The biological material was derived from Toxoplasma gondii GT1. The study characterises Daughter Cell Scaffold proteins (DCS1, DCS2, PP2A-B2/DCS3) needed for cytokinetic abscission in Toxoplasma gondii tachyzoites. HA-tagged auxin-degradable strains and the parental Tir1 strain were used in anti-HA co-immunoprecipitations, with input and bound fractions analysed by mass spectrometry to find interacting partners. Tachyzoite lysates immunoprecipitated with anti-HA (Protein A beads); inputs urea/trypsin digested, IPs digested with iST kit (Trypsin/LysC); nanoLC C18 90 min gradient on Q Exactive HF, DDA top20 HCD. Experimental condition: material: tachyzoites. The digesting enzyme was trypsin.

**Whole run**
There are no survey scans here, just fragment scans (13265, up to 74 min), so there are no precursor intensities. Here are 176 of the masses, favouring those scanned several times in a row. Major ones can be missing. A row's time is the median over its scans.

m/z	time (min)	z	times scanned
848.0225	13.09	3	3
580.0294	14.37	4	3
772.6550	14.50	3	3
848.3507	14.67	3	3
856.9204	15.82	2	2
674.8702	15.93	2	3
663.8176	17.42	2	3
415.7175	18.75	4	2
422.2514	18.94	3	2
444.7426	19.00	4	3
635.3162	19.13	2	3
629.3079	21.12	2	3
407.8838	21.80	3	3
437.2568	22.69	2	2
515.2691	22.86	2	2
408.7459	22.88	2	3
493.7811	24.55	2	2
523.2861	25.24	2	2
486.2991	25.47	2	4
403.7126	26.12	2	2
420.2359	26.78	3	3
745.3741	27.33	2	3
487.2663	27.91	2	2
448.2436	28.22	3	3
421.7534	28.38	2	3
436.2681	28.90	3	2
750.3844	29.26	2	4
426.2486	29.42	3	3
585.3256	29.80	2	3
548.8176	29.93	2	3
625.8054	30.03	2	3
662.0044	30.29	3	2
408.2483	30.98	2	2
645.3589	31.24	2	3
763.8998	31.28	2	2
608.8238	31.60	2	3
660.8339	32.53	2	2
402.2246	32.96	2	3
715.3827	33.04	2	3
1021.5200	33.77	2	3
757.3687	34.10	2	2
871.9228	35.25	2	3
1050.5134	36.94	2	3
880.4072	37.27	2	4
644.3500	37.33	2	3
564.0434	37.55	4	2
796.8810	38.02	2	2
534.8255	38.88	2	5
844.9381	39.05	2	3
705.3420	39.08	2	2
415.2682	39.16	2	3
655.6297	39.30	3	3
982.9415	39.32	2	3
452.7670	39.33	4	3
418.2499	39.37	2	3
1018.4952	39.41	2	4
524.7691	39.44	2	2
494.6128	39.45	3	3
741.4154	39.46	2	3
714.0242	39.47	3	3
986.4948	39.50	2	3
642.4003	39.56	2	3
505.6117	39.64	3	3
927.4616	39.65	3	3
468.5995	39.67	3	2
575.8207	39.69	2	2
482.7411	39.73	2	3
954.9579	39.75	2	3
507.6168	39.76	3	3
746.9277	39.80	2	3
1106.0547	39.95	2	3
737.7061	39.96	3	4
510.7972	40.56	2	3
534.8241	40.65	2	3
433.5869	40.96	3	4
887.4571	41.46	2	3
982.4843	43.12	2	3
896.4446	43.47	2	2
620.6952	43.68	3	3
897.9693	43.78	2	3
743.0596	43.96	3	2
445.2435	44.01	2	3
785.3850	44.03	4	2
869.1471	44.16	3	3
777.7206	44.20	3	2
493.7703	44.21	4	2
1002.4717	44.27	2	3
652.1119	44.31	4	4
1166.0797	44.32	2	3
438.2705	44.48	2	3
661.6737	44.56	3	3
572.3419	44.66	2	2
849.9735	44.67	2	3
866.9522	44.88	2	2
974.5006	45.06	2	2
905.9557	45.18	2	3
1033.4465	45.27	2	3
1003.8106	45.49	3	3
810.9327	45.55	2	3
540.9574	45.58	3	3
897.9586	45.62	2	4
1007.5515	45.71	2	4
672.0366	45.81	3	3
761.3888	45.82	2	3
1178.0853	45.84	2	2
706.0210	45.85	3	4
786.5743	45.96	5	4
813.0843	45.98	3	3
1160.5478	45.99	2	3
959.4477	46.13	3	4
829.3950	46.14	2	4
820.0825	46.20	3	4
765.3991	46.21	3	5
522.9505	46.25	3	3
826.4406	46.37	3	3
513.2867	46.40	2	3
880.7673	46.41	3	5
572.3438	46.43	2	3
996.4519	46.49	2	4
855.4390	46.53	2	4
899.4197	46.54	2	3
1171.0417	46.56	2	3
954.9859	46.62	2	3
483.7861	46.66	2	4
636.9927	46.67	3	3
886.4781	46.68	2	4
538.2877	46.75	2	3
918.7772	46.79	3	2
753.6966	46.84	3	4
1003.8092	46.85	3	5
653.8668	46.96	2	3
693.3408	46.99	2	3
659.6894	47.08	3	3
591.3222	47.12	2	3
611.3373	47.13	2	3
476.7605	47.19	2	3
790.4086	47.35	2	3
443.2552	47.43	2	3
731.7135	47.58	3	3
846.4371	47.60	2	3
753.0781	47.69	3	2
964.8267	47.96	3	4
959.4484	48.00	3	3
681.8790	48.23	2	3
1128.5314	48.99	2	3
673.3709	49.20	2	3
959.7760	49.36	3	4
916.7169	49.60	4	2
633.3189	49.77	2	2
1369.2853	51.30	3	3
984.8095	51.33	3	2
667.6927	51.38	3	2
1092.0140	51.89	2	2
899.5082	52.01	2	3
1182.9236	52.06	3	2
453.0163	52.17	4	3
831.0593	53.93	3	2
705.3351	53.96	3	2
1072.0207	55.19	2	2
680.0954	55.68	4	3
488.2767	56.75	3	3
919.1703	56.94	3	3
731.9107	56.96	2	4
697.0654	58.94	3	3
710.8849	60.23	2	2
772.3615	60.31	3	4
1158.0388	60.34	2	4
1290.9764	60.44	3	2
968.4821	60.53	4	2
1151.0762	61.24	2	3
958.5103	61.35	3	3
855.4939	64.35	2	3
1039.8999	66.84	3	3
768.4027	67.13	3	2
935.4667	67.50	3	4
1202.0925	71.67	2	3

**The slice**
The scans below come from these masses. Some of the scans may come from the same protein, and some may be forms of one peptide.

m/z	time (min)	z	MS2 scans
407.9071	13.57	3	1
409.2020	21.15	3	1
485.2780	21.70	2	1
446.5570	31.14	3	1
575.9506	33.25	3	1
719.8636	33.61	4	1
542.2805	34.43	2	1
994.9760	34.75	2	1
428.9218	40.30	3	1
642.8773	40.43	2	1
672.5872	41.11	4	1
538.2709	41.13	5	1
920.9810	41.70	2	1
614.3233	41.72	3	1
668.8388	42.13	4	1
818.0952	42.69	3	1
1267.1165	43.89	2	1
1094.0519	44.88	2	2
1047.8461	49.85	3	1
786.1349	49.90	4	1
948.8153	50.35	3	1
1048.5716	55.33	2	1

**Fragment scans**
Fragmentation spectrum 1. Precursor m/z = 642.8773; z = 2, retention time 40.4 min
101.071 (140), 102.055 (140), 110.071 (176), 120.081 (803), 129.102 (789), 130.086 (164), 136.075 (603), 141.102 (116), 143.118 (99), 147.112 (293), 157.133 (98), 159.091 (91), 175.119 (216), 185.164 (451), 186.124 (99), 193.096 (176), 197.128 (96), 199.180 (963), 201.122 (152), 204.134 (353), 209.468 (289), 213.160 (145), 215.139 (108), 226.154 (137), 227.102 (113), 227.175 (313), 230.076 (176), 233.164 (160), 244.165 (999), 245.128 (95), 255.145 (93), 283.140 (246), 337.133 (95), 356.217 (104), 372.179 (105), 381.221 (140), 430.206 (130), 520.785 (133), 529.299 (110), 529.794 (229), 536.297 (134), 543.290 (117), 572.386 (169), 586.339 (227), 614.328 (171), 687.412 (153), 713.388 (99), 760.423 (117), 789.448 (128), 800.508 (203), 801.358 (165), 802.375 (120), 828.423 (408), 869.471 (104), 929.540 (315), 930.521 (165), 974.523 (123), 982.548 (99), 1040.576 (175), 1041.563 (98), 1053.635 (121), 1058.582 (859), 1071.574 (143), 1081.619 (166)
Best match: LIEELDRLVGK
Match confidence: confident
Lower-ranked matches: nothing close
Peak annotations: 102.055 = immonium E; 129.102 = y1-H2O; 130.086 = y1-NH3; 147.112 = y1; 186.124 = y2-H2O; 199.180 = a2; 204.134 = y2; 227.175 = b2; 356.217 = b3; 372.179 = internal IEE; 520.785 = y9-H2O++; 529.794 = y9++; 572.386 = y5; 586.339 = y10++; 687.412 = y6; 869.471 = b7; 929.540 = y8; 982.548 = b8; 1040.576 = y9-H2O; 1041.563 = y9-NH3; 1058.582 = y9; 1081.619 = b9

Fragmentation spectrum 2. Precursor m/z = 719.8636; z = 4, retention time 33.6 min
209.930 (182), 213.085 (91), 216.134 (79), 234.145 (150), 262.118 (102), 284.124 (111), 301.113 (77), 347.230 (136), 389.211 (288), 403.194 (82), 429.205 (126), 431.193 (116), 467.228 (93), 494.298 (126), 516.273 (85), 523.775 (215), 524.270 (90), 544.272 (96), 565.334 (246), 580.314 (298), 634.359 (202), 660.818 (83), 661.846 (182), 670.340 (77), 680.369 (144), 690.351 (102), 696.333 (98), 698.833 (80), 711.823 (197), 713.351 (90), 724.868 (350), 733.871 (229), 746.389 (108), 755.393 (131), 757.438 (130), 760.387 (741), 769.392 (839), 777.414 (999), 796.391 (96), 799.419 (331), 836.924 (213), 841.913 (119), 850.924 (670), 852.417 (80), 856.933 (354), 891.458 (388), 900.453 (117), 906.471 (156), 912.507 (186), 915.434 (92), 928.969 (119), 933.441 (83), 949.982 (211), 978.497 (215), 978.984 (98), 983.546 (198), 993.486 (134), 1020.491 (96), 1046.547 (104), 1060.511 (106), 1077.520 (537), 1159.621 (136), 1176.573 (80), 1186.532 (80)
Best match: KSVTENHHLIYGSAYVGENPDAFLSK
Match confidence: confident
Lower-ranked matches: nothing close
Peak annotations: 213.085 = internal PD; 216.134 = b2; 234.145 = y2; 284.124 = internal PDA; 301.113 = internal GEN; 347.230 = y3; 389.211 = y7++; 431.193 = internal PDAF; 467.228 = b8++; 494.298 = y4; 523.775 = b9++; 565.334 = y5; 580.314 = b10++; 661.846 = b11++; 670.340 = y12++; 680.369 = y6; 690.351 = b12++; 724.868 = b13-H2O++; 733.871 = b13++; 760.387 = y7-NH3; 769.392 = b14++; 777.414 = y7; 796.391 = b7; 841.913 = b15-H2O++; 850.924 = b15++; 891.458 = y8; 900.453 = b16++; 915.434 = b8-H2O; 928.969 = b17++; 933.441 = b8; 993.486 = b18++; 1020.491 = y9; 1046.547 = b9; 1060.511 = y10-NH3; 1077.520 = y10; 1159.621 = b10; 1176.573 = y11

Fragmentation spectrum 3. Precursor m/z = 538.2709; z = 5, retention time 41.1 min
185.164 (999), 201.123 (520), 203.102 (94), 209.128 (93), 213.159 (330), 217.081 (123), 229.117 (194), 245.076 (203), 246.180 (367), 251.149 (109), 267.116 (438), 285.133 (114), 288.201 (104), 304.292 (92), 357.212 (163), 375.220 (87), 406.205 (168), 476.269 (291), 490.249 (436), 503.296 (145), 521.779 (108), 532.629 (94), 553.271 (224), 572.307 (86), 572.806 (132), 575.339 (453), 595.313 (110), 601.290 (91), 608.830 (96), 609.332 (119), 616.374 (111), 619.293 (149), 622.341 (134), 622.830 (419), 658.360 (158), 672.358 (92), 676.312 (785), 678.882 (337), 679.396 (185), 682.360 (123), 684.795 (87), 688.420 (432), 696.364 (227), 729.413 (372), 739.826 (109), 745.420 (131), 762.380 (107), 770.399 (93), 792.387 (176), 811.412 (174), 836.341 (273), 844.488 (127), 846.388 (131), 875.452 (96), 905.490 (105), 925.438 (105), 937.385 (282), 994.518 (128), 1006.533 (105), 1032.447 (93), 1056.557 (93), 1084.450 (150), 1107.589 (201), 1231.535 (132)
Best match: IVTTGYHALHLIHFFTC(+57.02)GEDEVK
Match confidence: confident
Lower-ranked matches: nothing close
Peak annotations: 185.164 = a2; 213.159 = b2; 246.180 = y2; 357.212 = y3-H2O; 375.220 = y3; 490.249 = y4; 601.290 = y5-H2O; 619.293 = y5; 676.312 = y6; 684.795 = y11++; 836.341 = y7; 937.385 = y8; 1084.450 = y9; 1231.535 = y10

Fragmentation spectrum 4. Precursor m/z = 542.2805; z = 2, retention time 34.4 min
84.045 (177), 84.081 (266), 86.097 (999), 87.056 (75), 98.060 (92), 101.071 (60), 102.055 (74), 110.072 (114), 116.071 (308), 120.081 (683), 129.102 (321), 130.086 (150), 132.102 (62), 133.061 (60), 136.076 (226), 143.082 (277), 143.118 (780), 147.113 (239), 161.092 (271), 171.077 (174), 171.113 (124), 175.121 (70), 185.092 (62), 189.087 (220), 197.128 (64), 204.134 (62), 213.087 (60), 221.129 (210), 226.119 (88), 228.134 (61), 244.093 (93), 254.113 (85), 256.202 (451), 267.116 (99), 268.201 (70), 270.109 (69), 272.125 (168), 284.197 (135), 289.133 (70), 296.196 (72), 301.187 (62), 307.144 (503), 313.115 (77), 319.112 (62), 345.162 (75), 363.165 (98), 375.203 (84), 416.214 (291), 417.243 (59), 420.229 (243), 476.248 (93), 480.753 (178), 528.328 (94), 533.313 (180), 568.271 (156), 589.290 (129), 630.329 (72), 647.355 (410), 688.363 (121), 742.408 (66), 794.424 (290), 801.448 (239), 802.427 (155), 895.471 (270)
Best match: STTFNLLC(+57.02)K
Match confidence: confident
Lower-ranked matches: nothing close
Peak annotations: 84.081 = immonium K-NH3; 86.097 = immonium L/I; 87.056 = immonium N; 120.081 = immonium F; 129.102 = y1-H2O; 130.086 = y1-NH3; 147.113 = y1; 161.092 = a2; 171.077 = b2-H2O; 189.087 = b2; 228.134 = internal NL; 272.125 = b3-H2O; 289.133 = y2-H2O; 307.144 = y2; 363.165 = internal TFN; 375.203 = internal FNL; 420.229 = y3; 476.248 = internal TFNL; 533.313 = y4; 630.329 = y5-NH3; 647.355 = y5; 794.424 = y6; 895.471 = y7

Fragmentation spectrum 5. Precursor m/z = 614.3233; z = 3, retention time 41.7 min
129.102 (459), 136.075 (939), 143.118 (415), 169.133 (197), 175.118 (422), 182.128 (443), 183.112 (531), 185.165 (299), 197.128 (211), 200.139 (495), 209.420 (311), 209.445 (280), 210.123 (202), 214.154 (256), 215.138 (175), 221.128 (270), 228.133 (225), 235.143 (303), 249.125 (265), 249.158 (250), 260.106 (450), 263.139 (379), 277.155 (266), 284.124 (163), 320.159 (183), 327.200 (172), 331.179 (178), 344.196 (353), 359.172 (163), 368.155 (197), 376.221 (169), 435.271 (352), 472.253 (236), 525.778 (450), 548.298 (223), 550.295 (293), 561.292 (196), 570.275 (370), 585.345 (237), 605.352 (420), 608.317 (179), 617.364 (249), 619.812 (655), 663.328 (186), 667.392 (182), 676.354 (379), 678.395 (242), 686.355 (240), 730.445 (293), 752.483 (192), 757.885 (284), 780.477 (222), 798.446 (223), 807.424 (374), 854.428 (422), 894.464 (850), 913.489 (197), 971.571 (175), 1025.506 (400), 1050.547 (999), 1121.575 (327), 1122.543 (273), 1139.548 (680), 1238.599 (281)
Best match: QVVYLVNMSEKDFIR
Match confidence: confident
Lower-ranked matches: nothing close
Peak annotations: 136.075 = immonium Y; 175.118 = y1; 200.139 = a2; 210.123 = b2-H2O; 228.133 = b2; 235.143 = internal VY-CO; 249.158 = internal YL-CO; 263.139 = internal VY; 277.155 = internal YL; 327.200 = b3; 376.221 = internal VYL; 435.271 = y3; 472.253 = b4-H2O; 550.295 = y4; 570.275 = y9++; 608.317 = prec-H2O+++; 619.812 = y10++; 676.354 = y11++; 678.395 = y5; 757.885 = y12++; 798.446 = b7-H2O; 894.464 = y7; 1025.506 = y8; 1139.548 = y9

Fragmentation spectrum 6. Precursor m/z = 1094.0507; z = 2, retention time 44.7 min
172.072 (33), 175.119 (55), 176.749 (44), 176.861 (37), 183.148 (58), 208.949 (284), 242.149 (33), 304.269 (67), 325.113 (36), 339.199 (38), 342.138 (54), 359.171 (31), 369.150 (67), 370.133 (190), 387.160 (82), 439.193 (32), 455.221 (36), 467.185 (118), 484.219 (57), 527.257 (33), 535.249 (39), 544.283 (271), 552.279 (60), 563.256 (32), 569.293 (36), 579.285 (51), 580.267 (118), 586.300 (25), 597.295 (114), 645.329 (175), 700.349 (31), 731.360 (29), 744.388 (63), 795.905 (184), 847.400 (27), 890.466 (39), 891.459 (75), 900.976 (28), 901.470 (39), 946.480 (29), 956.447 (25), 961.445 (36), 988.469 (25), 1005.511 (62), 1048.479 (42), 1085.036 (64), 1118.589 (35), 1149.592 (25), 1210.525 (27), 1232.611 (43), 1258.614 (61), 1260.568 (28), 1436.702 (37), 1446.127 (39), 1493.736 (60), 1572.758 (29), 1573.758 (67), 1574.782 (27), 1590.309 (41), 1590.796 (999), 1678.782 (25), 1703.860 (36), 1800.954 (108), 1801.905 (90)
Best match: QSGNPLPGGFNLNFVTPSGQR
Match confidence: confident
Lower-ranked matches: nothing close
Peak annotations: 172.072 = internal GN; 175.119 = y1; 359.171 = internal PGGF; 369.150 = b4-H2O; 370.133 = b4-NH3; 387.160 = b4; 467.185 = b5-NH3; 484.219 = b5; 527.257 = y5-NH3; 544.283 = y5; 579.285 = b6-H2O; 580.267 = b6-NH3; 586.300 = internal PGGFNL; 597.295 = b6; 645.329 = y6; 744.388 = y7; 795.905 = y15++; 891.459 = y8; 900.976 = y17++; 901.470 = y17++ M+1; 988.469 = y9-NH3; 1005.511 = y9; 1085.036 = prec-H2O++; 1118.589 = y10; 1436.702 = y13; 1493.736 = y14; 1573.758 = y15-NH3; 1590.796 = y15; 1703.860 = y16; 1800.954 = y17

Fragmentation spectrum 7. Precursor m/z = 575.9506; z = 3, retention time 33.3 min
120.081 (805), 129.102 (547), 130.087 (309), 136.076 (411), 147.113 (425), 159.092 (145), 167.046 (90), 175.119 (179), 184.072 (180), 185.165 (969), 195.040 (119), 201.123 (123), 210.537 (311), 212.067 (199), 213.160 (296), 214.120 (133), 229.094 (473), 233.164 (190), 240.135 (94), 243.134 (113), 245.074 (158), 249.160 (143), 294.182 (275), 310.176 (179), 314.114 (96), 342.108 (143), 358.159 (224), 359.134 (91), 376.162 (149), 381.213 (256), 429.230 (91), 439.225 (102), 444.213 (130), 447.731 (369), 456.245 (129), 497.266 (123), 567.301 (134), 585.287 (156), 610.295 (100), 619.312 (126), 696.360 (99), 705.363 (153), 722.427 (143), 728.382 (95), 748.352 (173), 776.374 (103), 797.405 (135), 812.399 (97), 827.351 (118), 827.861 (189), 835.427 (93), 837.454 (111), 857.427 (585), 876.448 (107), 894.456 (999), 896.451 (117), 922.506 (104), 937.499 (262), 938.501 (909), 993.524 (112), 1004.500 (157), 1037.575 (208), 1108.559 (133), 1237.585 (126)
Best match: NNFLEDVPTEKEYK
Match confidence: confident
Lower-ranked matches: nothing close
Peak annotations: 120.081 = immonium F; 129.102 = y1-H2O; 130.087 = y1-NH3; 136.076 = immonium Y; 147.113 = y1; 212.067 = b2-NH3; 229.094 = b2; 310.176 = y2; 358.159 = internal LED; 359.134 = b3-NH3; 376.162 = b3; 447.731 = y7++; 456.245 = internal PTEK; 497.266 = y8++; 585.287 = internal PTEKE; 610.295 = y10-H2O++; 696.360 = y5; 748.352 = internal PTEKEY; 797.405 = y6; 876.448 = y7-H2O; 894.456 = y7; 993.524 = y8; 1108.559 = y9; 1237.585 = y10

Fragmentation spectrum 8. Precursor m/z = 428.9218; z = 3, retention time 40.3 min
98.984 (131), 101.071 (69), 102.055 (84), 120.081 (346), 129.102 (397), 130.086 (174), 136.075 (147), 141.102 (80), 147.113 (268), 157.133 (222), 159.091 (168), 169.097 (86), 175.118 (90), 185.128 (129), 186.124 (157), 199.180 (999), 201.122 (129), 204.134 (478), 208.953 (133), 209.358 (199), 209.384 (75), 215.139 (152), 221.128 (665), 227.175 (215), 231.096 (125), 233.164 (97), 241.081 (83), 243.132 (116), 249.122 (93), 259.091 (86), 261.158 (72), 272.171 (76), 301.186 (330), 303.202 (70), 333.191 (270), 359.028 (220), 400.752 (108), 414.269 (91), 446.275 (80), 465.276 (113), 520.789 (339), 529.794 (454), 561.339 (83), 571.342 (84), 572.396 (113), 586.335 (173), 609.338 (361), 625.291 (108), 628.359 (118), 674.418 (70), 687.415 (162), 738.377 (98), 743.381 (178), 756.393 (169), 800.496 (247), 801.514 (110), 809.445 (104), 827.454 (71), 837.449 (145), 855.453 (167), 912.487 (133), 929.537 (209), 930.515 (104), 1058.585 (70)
The same neutral mass as scan 1, at another charge and at about the same time. The peaks in common include scan 1's b2, y1, y2, y6, y8, y9, y9++ and y10++.
Best match: LIEELDRLVGK
Match confidence: confident
Lower-ranked matches: nothing close
Peak annotations: 102.055 = immonium E; 129.102 = y1-H2O; 130.086 = y1-NH3; 147.113 = y1; 186.124 = y2-H2O; 199.180 = a2; 204.134 = y2; 227.175 = b2; 303.202 = y3; 400.752 = y7++; 465.276 = y8++; 520.789 = y9-H2O++; 529.794 = y9++; 586.335 = y10++; 687.415 = y6; 800.496 = y7; 929.537 = y8; 1058.585 = y9

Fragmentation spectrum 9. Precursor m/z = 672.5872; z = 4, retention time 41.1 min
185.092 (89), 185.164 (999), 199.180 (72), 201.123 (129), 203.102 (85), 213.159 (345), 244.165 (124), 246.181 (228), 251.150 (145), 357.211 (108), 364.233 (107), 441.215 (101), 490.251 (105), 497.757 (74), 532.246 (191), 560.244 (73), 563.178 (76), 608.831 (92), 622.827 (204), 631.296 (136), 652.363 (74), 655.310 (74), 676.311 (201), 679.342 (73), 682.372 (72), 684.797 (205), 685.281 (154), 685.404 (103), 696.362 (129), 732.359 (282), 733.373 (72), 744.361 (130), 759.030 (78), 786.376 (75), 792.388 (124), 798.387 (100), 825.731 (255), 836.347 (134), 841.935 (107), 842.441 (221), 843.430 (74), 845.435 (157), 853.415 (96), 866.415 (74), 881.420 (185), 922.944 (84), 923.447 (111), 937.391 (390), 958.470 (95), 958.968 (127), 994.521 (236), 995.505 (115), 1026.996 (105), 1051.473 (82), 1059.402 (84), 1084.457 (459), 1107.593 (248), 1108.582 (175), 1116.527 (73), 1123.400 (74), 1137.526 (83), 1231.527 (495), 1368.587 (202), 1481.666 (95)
The same neutral mass as scan 3, in a different charge state and at about the same time. Recurring here: that scan's y2, y4, y6, y7, y8, y9, y10 and y11++.
Best match: IVTTGYHALHLIHFFTC(+57.02)GEDEVK
Match confidence: confident
Lower-ranked matches: nothing close
Peak annotations: 185.092 = internal TT-H2O; 185.164 = a2; 201.123 = internal VT; 203.102 = internal TT; 213.159 = b2; 246.181 = y2; 251.150 = internal LH; 357.211 = y3-H2O; 364.233 = internal LHL; 490.251 = y4; 676.311 = y6; 684.797 = y11++; 733.373 = b19+++; 825.731 = y21+++; 836.347 = y7; 843.430 = b8; 866.415 = y14++; 922.944 = y15++; 923.447 = y15++ M+1; 937.391 = y8; 958.470 = y16++; 958.968 = y16++ M+1; 1026.996 = y17++; 1084.457 = y9; 1231.527 = y10; 1368.587 = y11; 1481.666 = y12

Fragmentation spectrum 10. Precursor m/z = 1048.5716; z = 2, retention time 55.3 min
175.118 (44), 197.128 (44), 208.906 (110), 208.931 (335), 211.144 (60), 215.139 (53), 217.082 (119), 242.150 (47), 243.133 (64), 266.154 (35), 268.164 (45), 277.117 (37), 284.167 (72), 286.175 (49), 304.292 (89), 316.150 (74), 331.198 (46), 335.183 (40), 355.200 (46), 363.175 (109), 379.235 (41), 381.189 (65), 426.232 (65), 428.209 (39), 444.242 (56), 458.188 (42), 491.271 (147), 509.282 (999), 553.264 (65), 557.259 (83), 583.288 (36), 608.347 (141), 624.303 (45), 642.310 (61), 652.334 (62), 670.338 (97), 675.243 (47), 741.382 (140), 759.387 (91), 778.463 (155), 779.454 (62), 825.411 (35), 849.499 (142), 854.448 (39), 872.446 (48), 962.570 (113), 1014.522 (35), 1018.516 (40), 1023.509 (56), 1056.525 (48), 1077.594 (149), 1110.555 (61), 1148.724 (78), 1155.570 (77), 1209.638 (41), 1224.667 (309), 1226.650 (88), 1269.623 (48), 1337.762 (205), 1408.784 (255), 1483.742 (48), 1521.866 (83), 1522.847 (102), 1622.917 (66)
Best match: SEVSATLAIFDIAGLVPGAHK
Match confidence: confident
Lower-ranked matches: nothing close
Peak annotations: 197.128 = internal VP; 215.139 = internal TL; 217.082 = b2; 242.150 = internal IAG; 268.164 = internal ATL-H2O; 284.167 = y2; 286.175 = internal ATL; 316.150 = b3; 363.175 = internal PGAH; 509.282 = y5; 557.259 = b6-H2O; 608.347 = y6; 670.338 = b7-H2O; 741.382 = b8-H2O; 759.387 = b8; 778.463 = y8; 849.499 = y9; 854.448 = b9-H2O; 962.570 = y10; 1077.594 = y11; 1224.667 = y12; 1337.762 = y13; 1408.784 = y14; 1521.866 = y15; 1622.917 = y16

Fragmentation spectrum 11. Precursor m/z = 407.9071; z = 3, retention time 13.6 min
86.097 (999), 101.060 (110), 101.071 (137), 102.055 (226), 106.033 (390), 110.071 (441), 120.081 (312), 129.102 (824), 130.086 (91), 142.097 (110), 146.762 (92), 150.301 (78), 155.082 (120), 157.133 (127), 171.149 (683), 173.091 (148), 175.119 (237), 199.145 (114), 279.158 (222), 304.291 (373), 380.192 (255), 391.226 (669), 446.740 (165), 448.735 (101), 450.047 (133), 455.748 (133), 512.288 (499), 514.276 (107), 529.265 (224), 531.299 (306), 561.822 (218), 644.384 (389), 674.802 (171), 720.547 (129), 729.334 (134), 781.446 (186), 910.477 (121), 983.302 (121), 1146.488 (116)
Best match: VVLEHLNNKR
Match confidence: confident
Lower-ranked matches: nothing close
Peak annotations: 86.097 = immonium L/I; 102.055 = immonium E; 110.071 = immonium H; 171.149 = a2; 175.119 = y1; 199.145 = b2; 380.192 = internal LEH; 391.226 = y6++; 446.740 = y7-H2O++; 455.748 = y7++; 512.288 = y8++; 514.276 = y4-NH3; 531.299 = y4; 561.822 = y9++; 644.384 = y5; 781.446 = y6; 910.477 = y7

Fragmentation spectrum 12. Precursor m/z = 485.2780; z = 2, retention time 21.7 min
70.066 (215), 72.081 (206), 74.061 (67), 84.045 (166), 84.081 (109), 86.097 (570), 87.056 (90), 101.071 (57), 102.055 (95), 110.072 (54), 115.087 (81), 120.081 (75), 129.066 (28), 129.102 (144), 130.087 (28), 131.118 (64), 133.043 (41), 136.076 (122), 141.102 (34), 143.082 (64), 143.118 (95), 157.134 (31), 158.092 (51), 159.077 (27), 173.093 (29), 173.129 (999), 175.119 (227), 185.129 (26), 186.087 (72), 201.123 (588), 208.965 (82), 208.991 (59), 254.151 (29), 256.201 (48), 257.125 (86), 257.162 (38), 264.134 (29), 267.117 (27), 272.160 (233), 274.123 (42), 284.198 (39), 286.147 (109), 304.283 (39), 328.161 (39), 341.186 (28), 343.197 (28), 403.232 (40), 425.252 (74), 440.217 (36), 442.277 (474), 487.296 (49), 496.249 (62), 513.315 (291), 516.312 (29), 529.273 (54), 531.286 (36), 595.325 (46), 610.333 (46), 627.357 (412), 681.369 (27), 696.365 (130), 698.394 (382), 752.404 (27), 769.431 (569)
Best match: SLAANAPAVR
Match confidence: confident
Lower-ranked matches: nothing close
Peak annotations: 70.066 = immonium P; 72.081 = immonium V; 86.097 = immonium L/I; 87.056 = immonium N; 115.087 = internal AA-CO; 143.082 = internal AA; 157.134 = internal LA-CO; 158.092 = y1-NH3; 173.129 = a2; 175.119 = y1; 185.129 = internal LA; 186.087 = internal AN; 201.123 = b2; 254.151 = b3-H2O; 257.125 = internal AAN; 257.162 = y5++; 272.160 = b3; 328.161 = internal AANA; 341.186 = y7-NH3++; 343.197 = b4; 425.252 = y4-NH3; 440.217 = b5-NH3; 442.277 = y4; 513.315 = y5; 610.333 = y6-NH3; 627.357 = y6; 681.369 = y7-NH3; 696.365 = b8; 698.394 = y7; 752.404 = y8-NH3; 769.431 = y8

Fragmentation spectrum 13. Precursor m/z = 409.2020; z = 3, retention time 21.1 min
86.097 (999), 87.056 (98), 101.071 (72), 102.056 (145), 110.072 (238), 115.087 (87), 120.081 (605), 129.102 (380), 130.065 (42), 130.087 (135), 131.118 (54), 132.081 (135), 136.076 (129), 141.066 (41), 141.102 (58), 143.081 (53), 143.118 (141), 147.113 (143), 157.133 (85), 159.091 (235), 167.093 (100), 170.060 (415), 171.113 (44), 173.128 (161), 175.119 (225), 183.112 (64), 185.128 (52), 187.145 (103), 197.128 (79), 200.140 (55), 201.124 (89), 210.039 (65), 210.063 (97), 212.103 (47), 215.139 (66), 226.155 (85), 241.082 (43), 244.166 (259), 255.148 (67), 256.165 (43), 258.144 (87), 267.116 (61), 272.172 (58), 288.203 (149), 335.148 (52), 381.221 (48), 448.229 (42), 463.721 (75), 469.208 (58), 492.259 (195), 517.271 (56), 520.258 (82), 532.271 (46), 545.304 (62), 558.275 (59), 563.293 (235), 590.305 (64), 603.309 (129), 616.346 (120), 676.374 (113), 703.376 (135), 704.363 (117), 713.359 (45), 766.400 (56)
Best match: WLC(+57.02)THFHPK
Match confidence: confident
Lower-ranked matches: nothing close
Peak annotations: 86.097 = immonium L/I; 110.072 = immonium H; 120.081 = immonium F; 129.102 = y1-H2O; 130.087 = y1-NH3; 147.113 = y1; 159.091 = immonium W; 226.155 = y2-H2O; 244.166 = y2; 272.172 = a2; 381.221 = y3; 463.721 = y7++; 520.258 = y8++; 766.400 = y6

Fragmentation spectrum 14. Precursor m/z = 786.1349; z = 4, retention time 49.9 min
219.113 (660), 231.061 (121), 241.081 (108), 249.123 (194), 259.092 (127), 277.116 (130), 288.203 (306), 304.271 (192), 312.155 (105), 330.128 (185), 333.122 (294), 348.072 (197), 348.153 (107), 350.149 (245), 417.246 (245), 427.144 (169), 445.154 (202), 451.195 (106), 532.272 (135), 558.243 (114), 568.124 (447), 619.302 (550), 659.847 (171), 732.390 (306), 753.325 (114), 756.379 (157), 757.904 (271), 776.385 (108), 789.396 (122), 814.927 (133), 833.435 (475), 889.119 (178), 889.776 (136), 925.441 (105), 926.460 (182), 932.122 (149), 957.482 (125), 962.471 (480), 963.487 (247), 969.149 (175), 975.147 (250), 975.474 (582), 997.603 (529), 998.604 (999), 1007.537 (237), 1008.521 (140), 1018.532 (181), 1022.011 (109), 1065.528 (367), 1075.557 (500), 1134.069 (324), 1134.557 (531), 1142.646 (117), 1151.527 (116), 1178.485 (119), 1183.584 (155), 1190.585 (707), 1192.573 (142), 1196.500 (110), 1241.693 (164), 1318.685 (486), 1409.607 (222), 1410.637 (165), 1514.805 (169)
Best match: AFEEADIVHSEGEVNPVKDLETISDELR
Match confidence: confident
Lower-ranked matches: nothing close
Peak annotations: 219.113 = b2; 241.081 = internal EE-H2O; 249.123 = internal FE-CO; 259.092 = internal EE; 277.116 = internal FE; 288.203 = y2; 330.128 = internal EEA; 348.153 = b3; 417.246 = y3; 445.154 = internal EEAD; 532.272 = y4; 619.302 = y5; 659.847 = y11++; 732.390 = y6; 756.379 = y20+++; 757.904 = y13++; 789.396 = y21+++; 814.927 = y14++; 833.435 = y7; 889.119 = y24+++; 932.122 = y25+++; 957.482 = y17++; 962.471 = y8; 975.147 = y26+++; 975.474 = y26+++ M+1; 1022.011 = y18++; 1065.528 = y19++; 1075.557 = y9; 1134.069 = y20++; 1183.584 = y21++; 1190.585 = y10; 1318.685 = y11; 1514.805 = y13

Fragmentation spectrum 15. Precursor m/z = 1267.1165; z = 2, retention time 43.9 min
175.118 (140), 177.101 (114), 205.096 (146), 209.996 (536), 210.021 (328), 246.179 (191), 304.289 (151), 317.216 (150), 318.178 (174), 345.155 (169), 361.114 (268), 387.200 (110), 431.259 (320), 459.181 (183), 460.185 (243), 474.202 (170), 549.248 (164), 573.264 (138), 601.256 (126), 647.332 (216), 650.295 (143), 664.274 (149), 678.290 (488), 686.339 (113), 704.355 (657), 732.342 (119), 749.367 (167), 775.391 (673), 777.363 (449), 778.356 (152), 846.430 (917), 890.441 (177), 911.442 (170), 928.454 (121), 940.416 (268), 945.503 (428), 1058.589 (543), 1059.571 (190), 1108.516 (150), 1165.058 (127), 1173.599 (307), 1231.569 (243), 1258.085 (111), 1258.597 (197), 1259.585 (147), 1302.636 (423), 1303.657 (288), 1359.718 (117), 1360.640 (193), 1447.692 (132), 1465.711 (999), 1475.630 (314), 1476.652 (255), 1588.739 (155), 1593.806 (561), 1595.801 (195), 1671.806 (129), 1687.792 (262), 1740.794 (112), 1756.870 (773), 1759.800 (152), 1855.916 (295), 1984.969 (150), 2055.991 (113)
Best match: GFIC(+57.02)AEVYKYEDLVAAGSENAVK
Match confidence: confident
Lower-ranked matches: nothing close
Peak annotations: 177.101 = a2; 205.096 = b2; 246.179 = y2; 317.216 = y3; 318.178 = b3; 345.155 = internal IC(+57.02)A; 361.114 = internal C(+57.02)AE; 431.259 = y4; 460.185 = internal C(+57.02)AEV; 474.202 = internal IC(+57.02)AE; 549.248 = b5; 647.332 = y6; 650.295 = a6; 678.290 = b6; 686.339 = y7-H2O; 704.355 = y7; 775.391 = y8; 777.363 = b7; 846.430 = y9; 928.454 = y17++; 940.416 = b8; 945.503 = y10; 1058.589 = y11; 1108.516 = y20++; 1165.058 = y21++; 1173.599 = y12; 1231.569 = b10; 1258.085 = prec-H2O++; 1258.597 = prec-NH3++; 1302.636 = y13; 1360.640 = b11; 1447.692 = y14-H2O; 1465.711 = y14; 1475.630 = b12; 1588.739 = b13; 1593.806 = y15; 1687.792 = b14; 1740.794 = b15-H2O; 1756.870 = y16; 1855.916 = y17; 1984.969 = y18; 2055.991 = y19

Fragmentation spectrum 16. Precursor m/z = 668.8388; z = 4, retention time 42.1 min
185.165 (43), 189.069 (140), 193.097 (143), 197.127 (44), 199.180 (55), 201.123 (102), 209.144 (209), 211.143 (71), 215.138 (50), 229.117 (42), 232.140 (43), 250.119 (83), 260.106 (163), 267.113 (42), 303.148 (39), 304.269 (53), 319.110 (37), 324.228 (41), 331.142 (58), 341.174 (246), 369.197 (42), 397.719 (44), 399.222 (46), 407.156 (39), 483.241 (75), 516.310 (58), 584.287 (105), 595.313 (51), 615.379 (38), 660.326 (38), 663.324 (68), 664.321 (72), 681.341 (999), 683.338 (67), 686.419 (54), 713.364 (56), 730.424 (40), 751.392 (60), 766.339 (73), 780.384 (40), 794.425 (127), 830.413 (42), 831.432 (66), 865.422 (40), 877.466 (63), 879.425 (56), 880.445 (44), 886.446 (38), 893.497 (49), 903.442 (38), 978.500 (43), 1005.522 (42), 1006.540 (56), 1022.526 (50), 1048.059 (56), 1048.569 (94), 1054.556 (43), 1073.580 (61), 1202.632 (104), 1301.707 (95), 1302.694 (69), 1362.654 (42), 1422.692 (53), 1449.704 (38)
Best match: MGAASC(+57.02)PLLIVHGLDDEVIPTNHGR
Match confidence: confident
Lower-ranked matches: nothing close
Peak annotations: 189.069 = b2; 201.123 = internal LD-CO; 211.143 = internal PL; 229.117 = internal LD; 232.140 = y2; 260.106 = b3; 303.148 = a4; 324.228 = internal PLL; 331.142 = b4; 341.174 = y6++; 369.197 = y3; 397.719 = y7++; 483.241 = y4; 584.287 = y5; 663.324 = y6-H2O; 664.321 = y6-NH3; 681.341 = y6; 683.338 = y12++; 780.384 = y14++; 794.425 = y7; 886.446 = y16++; 893.497 = y8; 1022.526 = y9; 1048.059 = y19++; 1048.569 = y19++ M+1; 1422.692 = y13

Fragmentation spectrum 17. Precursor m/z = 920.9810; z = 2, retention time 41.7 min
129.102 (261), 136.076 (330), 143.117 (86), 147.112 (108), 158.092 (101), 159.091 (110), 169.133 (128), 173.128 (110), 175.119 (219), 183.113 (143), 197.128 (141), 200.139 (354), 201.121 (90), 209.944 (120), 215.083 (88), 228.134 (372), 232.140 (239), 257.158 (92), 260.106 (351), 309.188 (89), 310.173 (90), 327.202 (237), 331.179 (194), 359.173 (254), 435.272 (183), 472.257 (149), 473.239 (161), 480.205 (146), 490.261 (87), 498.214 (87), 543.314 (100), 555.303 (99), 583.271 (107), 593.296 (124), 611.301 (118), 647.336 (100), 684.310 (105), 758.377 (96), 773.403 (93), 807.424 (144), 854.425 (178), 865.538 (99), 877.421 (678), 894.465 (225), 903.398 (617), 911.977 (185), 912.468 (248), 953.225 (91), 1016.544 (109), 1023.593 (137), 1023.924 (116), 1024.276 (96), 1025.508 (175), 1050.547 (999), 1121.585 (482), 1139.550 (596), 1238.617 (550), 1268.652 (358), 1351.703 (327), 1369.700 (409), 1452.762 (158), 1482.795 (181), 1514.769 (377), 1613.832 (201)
Same neutral mass as scan 5, at another charge and at about the same time. The peaks in common include that scan's b2, b3, y1, y3, y7, y8 and y9.
Best match: QVVYLVNMSEKDFIR
Match confidence: confident
Lower-ranked matches: nothing close
Peak annotations: 136.076 = immonium Y; 158.092 = y1-NH3; 175.119 = y1; 200.139 = a2; 228.134 = b2; 309.188 = b3-H2O; 310.173 = b3-NH3; 327.202 = b3; 435.272 = y3; 472.257 = b4-H2O; 473.239 = b4-NH3; 490.261 = b4; 611.301 = y10-NH3++; 894.465 = y7; 911.977 = prec-H2O++; 912.468 = prec-NH3++; 1025.508 = y8; 1139.550 = y9; 1238.617 = y10; 1351.703 = y11; 1514.769 = y12; 1613.832 = y13

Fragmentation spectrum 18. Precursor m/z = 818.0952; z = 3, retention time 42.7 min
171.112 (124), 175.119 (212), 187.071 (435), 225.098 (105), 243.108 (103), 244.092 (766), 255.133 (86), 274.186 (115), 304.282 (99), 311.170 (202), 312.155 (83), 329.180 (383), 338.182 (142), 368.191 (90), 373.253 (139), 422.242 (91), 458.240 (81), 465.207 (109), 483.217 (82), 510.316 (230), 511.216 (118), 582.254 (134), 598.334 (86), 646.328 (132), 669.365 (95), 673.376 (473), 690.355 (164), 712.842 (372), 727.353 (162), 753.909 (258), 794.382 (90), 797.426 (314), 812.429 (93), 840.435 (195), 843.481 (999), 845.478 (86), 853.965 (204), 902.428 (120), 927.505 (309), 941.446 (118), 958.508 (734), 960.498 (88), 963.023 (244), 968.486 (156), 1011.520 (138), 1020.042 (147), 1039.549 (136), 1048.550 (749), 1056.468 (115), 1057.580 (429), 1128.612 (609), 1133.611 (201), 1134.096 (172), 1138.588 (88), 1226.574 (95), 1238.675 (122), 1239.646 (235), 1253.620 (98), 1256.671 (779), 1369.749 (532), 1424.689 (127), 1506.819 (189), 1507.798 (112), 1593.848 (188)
Best match: GEGLGNAFLSHIQAVDGIYHVVR
Match confidence: confident
Lower-ranked matches: nothing close
Peak annotations: 171.112 = internal GL; 175.119 = y1; 187.071 = b2; 225.098 = internal SH; 243.108 = internal GNA; 244.092 = b3; 274.186 = y2; 338.182 = internal LSH; 373.253 = y3; 422.242 = y7++; 510.316 = y4; 511.216 = b6-NH3; 582.254 = b7-NH3; 673.376 = y5; 753.909 = y13++; 797.426 = y14++; 843.481 = y7; 853.965 = y15++; 927.505 = y16++; 958.508 = y8; 963.023 = y17++; 1011.520 = y18-NH3++; 1020.042 = y18++; 1048.550 = y19++; 1057.580 = y9; 1128.612 = y10; 1133.611 = y21++; 1239.646 = y11-NH3; 1256.671 = y11; 1369.749 = y12; 1506.819 = y13; 1593.848 = y14

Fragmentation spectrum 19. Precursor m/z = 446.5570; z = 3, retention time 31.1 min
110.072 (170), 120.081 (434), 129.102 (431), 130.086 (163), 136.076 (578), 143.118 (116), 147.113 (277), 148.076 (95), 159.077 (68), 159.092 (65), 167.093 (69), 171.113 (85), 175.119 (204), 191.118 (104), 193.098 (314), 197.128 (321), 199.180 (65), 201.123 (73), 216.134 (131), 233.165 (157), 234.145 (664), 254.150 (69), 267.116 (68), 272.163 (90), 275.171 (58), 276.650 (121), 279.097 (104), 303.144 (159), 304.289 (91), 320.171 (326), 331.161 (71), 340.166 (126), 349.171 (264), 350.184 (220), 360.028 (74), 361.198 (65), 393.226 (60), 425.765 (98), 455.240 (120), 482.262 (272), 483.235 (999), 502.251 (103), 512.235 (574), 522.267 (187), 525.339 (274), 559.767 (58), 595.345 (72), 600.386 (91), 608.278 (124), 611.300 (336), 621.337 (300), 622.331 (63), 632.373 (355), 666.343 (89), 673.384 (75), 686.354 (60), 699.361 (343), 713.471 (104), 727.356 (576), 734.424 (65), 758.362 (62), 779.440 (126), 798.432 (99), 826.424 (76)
Best match: YRYPFVYDSK
Match confidence: confident
Lower-ranked matches: nothing close
Peak annotations: 120.081 = immonium F; 129.102 = y1-H2O; 130.086 = y1-NH3; 136.076 = immonium Y; 147.113 = y1; 216.134 = y2-H2O; 234.145 = y2; 279.097 = internal YD; 303.144 = b2-NH3; 320.171 = b2; 331.161 = y3-H2O; 340.166 = y8+++; 349.171 = y3; 455.240 = a3; 483.235 = b3; 512.235 = y4; 611.300 = y5; 699.361 = a5; 727.356 = b5; 798.432 = a6; 826.424 = b6

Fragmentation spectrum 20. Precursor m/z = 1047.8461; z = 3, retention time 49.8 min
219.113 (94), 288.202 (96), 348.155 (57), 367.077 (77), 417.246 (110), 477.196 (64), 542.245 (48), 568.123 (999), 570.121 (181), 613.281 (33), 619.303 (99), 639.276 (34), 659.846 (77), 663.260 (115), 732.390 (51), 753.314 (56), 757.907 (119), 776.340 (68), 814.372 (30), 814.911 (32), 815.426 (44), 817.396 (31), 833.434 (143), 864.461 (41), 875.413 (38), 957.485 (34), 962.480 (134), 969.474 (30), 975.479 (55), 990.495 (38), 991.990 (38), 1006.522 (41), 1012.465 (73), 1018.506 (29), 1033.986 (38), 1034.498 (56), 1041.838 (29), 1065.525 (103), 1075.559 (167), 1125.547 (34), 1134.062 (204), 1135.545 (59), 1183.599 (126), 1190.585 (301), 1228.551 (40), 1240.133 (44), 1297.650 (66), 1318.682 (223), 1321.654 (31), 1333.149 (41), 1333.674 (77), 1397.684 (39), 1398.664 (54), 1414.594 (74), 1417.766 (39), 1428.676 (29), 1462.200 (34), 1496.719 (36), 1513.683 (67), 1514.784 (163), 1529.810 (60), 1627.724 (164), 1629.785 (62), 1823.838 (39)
The same neutral mass as scan 14, at another charge and at about the same time. Shared peaks include that scan's y11, y11++, y13, y13++, y17++, y19++, y20++ and y21++.
Best match: AFEEADIVHSEGEVNPVKDLETISDELR
Match confidence: confident
Lower-ranked matches: nothing close
Peak annotations: 219.113 = b2; 288.202 = y2; 348.155 = b3; 417.246 = y3; 477.196 = b4; 619.303 = y5; 659.846 = y11++; 663.260 = b6; 732.390 = y6; 757.907 = y13++; 776.340 = b7; 814.372 = b15++; 815.426 = y7-H2O; 833.434 = y7; 864.461 = y15++; 875.413 = b8; 957.485 = y17++; 962.480 = y8; 1012.465 = b9; 1033.986 = b19++; 1041.838 = prec-H2O+++; 1065.525 = y19++; 1075.559 = y9; 1125.547 = y20-NH3++; 1134.062 = y20++; 1183.599 = y21++; 1190.585 = y10; 1228.551 = b11; 1240.133 = y22++; 1297.650 = y23++; 1318.682 = y11; 1333.149 = y24++; 1397.684 = y25++; 1414.594 = b13; 1417.766 = y12; 1462.200 = y26++; 1513.683 = b14; 1514.784 = y13; 1627.724 = b15; 1823.838 = b17

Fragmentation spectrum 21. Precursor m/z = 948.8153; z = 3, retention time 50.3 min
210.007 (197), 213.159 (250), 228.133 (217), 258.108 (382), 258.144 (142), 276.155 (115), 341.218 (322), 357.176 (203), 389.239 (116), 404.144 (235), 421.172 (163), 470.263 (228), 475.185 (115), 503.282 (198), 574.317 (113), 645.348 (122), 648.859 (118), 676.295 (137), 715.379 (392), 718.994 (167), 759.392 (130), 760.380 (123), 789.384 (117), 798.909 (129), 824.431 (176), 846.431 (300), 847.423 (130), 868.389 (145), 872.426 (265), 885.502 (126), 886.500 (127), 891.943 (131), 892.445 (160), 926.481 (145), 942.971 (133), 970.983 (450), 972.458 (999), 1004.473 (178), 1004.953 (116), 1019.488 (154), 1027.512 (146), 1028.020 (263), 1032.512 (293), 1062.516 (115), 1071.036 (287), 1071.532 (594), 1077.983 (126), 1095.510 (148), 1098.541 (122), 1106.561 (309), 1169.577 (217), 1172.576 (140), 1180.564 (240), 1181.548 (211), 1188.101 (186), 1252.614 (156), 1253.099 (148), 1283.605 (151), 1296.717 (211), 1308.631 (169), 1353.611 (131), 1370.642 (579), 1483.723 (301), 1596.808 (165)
Best match: IVQEYASLGTWLISNHWSNAANLEK
Match confidence: confident
Lower-ranked matches: nothing close
Peak annotations: 213.159 = b2; 228.133 = internal VQ; 258.108 = internal QE; 258.144 = y2-H2O; 276.155 = y2; 341.218 = b3; 357.176 = internal VQE; 389.239 = y3; 421.172 = internal QEY; 470.263 = b4; 503.282 = y4; 574.317 = y5; 645.348 = y6; 759.392 = y7; 798.909 = y14++; 846.431 = y8; 891.943 = y15++; 892.445 = y15++ M+1; 970.983 = y17++; 1027.512 = y18++; 1028.020 = y18++ M+1; 1032.512 = y9; 1062.516 = y19-NH3++; 1071.036 = y19++; 1071.532 = y19++ M+1; 1106.561 = y20++; 1169.577 = y10; 1188.101 = y21++; 1252.614 = y22++; 1283.605 = y11; 1353.611 = y12-NH3; 1370.642 = y12; 1483.723 = y13; 1596.808 = y14

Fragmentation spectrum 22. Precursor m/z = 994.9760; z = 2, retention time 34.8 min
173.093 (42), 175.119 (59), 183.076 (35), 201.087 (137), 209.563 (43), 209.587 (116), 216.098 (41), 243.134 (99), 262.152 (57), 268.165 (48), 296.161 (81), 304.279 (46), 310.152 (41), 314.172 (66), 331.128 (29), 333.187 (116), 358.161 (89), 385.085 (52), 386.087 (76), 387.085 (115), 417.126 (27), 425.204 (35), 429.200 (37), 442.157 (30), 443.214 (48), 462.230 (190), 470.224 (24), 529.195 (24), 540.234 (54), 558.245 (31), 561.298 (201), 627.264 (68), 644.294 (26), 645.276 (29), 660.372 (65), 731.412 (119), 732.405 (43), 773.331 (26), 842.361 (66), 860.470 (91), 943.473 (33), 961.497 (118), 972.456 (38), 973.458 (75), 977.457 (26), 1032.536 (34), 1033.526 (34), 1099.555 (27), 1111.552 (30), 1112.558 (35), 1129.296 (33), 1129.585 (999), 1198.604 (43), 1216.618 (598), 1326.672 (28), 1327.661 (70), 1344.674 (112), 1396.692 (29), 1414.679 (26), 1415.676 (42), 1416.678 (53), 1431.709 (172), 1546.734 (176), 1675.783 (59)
Best match: EALEDSQSPATEAVVEASR
Match confidence: confident
Lower-ranked matches: nothing close
Peak annotations: 173.093 = a2; 175.119 = y1; 183.076 = b2-H2O; 201.087 = b2; 216.098 = internal SQ; 243.134 = internal LE; 262.152 = y2; 296.161 = b3-H2O; 314.172 = b3; 333.187 = y3; 358.161 = internal LED; 425.204 = b4-H2O; 429.200 = internal ALED; 443.214 = b4; 462.230 = y4; 470.224 = internal PATEA; 540.234 = b5-H2O; 558.245 = b5; 561.298 = y5; 627.264 = b6-H2O; 645.276 = b6; 660.372 = y6; 731.412 = y7; 773.331 = b7; 842.361 = b8-H2O; 943.473 = y9-H2O; 961.497 = y9; 1032.536 = y10; 1112.558 = y11-NH3; 1129.585 = y11; 1198.604 = y12-H2O; 1216.618 = y12; 1326.672 = y13-H2O; 1327.661 = y13-NH3; 1344.674 = y13; 1414.679 = y14-NH3; 1415.676 = y14-NH3 M+1; 1416.678 = y14-NH3 M+2; 1431.709 = y14; 1546.734 = y15; 1675.783 = y16

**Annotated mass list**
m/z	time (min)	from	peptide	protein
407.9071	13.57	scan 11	VVLEHLNNKR	Obg-like ATPase 1 (A0A125YQA5)
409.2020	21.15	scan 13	WLC(+57.02)THFHPK	Obg-like ATPase 1 (A0A125YQA5)
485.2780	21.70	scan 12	SLAANAPAVR	Hydrolase (S7WE79)
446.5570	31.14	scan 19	YRYPFVYDSK	Apical membrane antigen AMA1 (S7WI53)
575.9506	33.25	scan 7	NNFLEDVPTEKEYK	Apical membrane antigen AMA1 (S7WI53)
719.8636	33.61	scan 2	KSVTENHHLIYGSAYVGENPDAFLSK	Apical membrane antigen AMA1 (S7WI53)
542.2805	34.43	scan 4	STTFNLLC(+57.02)K	Obg-like ATPase 1 (A0A125YQA5)
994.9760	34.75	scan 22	EALEDSQSPATEAVVEASR	Hydrolase (S7WE79)
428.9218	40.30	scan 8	LIEELDRLVGK	Obg-like ATPase 1 (A0A125YQA5)
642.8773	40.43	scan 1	LIEELDRLVGK	Obg-like ATPase 1 (A0A125YQA5)
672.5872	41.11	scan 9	IVTTGYHALHLIHFFTC(+57.02)GEDEVK	Obg-like ATPase 1 (A0A125YQA5)
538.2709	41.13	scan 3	IVTTGYHALHLIHFFTC(+57.02)GEDEVK	Obg-like ATPase 1 (A0A125YQA5)
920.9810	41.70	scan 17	QVVYLVNMSEKDFIR	Obg-like ATPase 1 (A0A125YQA5)
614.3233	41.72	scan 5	QVVYLVNMSEKDFIR	Obg-like ATPase 1 (A0A125YQA5)
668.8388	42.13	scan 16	MGAASC(+57.02)PLLIVHGLDDEVIPTNHGR	Hydrolase (S7WE79)
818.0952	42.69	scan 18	GEGLGNAFLSHIQAVDGIYHVVR	Obg-like ATPase 1 (A0A125YQA5)
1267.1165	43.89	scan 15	GFIC(+57.02)AEVYKYEDLVAAGSENAVK	Obg-like ATPase 1 (A0A125YQA5)
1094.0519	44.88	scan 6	QSGNPLPGGFNLNFVTPSGQR	Apical membrane antigen AMA1 (S7WI53)
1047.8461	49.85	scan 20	AFEEADIVHSEGEVNPVKDLETISDELR	Obg-like ATPase 1 (A0A125YQA5)
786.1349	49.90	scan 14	AFEEADIVHSEGEVNPVKDLETISDELR	Obg-like ATPase 1 (A0A125YQA5)
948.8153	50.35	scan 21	IVQEYASLGTWLISNHWSNAANLEK	Hydrolase (S7WE79)
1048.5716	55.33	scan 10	SEVSATLAIFDIAGLVPGAHK	Obg-like ATPase 1 (A0A125YQA5)

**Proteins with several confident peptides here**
- Scans 1, 3, 4, 5, 8, 9, 10, 11, 13, 14, 15, 17, 18 and 20: 10 peptides of Obg-like ATPase 1 (TGGT1_214350, A0A125YQA5). These scans cover residues 35-43, 72-152, 162-172, 190-199, 224-238, 296-318 and 342-364 of its 396 residues.
- Scans 2, 6, 7 and 19: 4 peptides of Apical membrane antigen AMA1 (TGGT1_255260, S7WI53). These scans cover residues 136-170, 213-222 and 260-285 of its 569 residues.
- Scans 12, 16, 21 and 22: 4 peptides of Hydrolase (TGGT1_261500, S7WE79). These scans cover residues 225-274, 316-325 and 383-401 of its 501 residues.